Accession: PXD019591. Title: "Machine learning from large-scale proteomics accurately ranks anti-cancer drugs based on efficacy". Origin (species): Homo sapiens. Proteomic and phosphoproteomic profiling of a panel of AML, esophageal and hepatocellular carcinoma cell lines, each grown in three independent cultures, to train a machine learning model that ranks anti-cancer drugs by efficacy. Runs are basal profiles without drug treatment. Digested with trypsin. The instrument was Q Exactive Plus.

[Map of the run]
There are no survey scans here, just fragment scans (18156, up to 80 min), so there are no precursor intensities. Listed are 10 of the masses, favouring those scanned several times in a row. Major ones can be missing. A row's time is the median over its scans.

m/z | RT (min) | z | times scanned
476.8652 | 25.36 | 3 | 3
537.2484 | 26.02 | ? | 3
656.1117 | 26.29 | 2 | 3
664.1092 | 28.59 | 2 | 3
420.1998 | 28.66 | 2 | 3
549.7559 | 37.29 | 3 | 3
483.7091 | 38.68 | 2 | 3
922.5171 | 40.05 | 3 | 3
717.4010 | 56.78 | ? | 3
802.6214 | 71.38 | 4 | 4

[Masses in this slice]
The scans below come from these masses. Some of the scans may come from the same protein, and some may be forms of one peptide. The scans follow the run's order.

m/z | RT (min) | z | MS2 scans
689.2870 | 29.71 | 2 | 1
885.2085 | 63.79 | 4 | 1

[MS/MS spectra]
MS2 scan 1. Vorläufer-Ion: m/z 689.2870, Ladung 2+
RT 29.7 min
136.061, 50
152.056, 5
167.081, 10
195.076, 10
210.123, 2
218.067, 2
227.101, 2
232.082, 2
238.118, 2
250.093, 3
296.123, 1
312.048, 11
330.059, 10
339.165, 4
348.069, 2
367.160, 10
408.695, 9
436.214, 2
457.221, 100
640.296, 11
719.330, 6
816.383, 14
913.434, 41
Peak assignments:
ion	m/z
PE internal	227.101
b3-H3PO4	238.118
b4-H3PO4	367.160
y8²⁺	408.695
y4	436.214
y9²⁺	457.221
prec-H3PO4²⁺	640.296
y7	719.330
y8	816.383
y9	913.434
Peptide candidates:
#1 AS[Phospho]PEPPGPESSSR (prob. 90%)
From: 182 kDa tankyrase-1-binding protein (TNKS1BP1, Q9C0C2)

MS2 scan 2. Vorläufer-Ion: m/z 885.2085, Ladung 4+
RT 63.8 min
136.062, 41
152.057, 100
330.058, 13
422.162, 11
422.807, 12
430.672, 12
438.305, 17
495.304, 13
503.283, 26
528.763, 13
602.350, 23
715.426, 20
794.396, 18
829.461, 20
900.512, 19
Peak assignments:
ion	m/z
b4	438.305
y4	503.283
y5	602.350
y6	715.426
y8	900.512
Peptide candidates:
#1 KPVLPALTINPTIAEGPS[Phospho]PTSEGASEANLVDLQK (prob. 30%)
#2 KPVLPALT[Phospho]INPTIAEGPSPTSEGASEANLVDLQK (prob. 10%)
#3 KPVLPALTINPTIAEGPSPTS[Phospho]EGASEANLVDLQK (prob. 5%)
#4 KPVLPALTINPTIAEGPSPTSEGAS[Phospho]EANLVDLQK (prob. 5%)
#5 something else (prob. 50%)
The site of the modification is ambiguous.
From: Dual specificity mitogen-activated protein kinase kinase 2 (MAP2K2, P36507), if the peptide is right

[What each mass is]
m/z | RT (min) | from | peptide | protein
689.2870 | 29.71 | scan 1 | AS[Phospho]PEPPGPESSSR | TNKS1BP1
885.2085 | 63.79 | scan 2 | KPVLPALTINPTIAEGPS[Phospho]PTSEGASEANLVDLQK (only a guess) | MAP2K2, if the peptide is right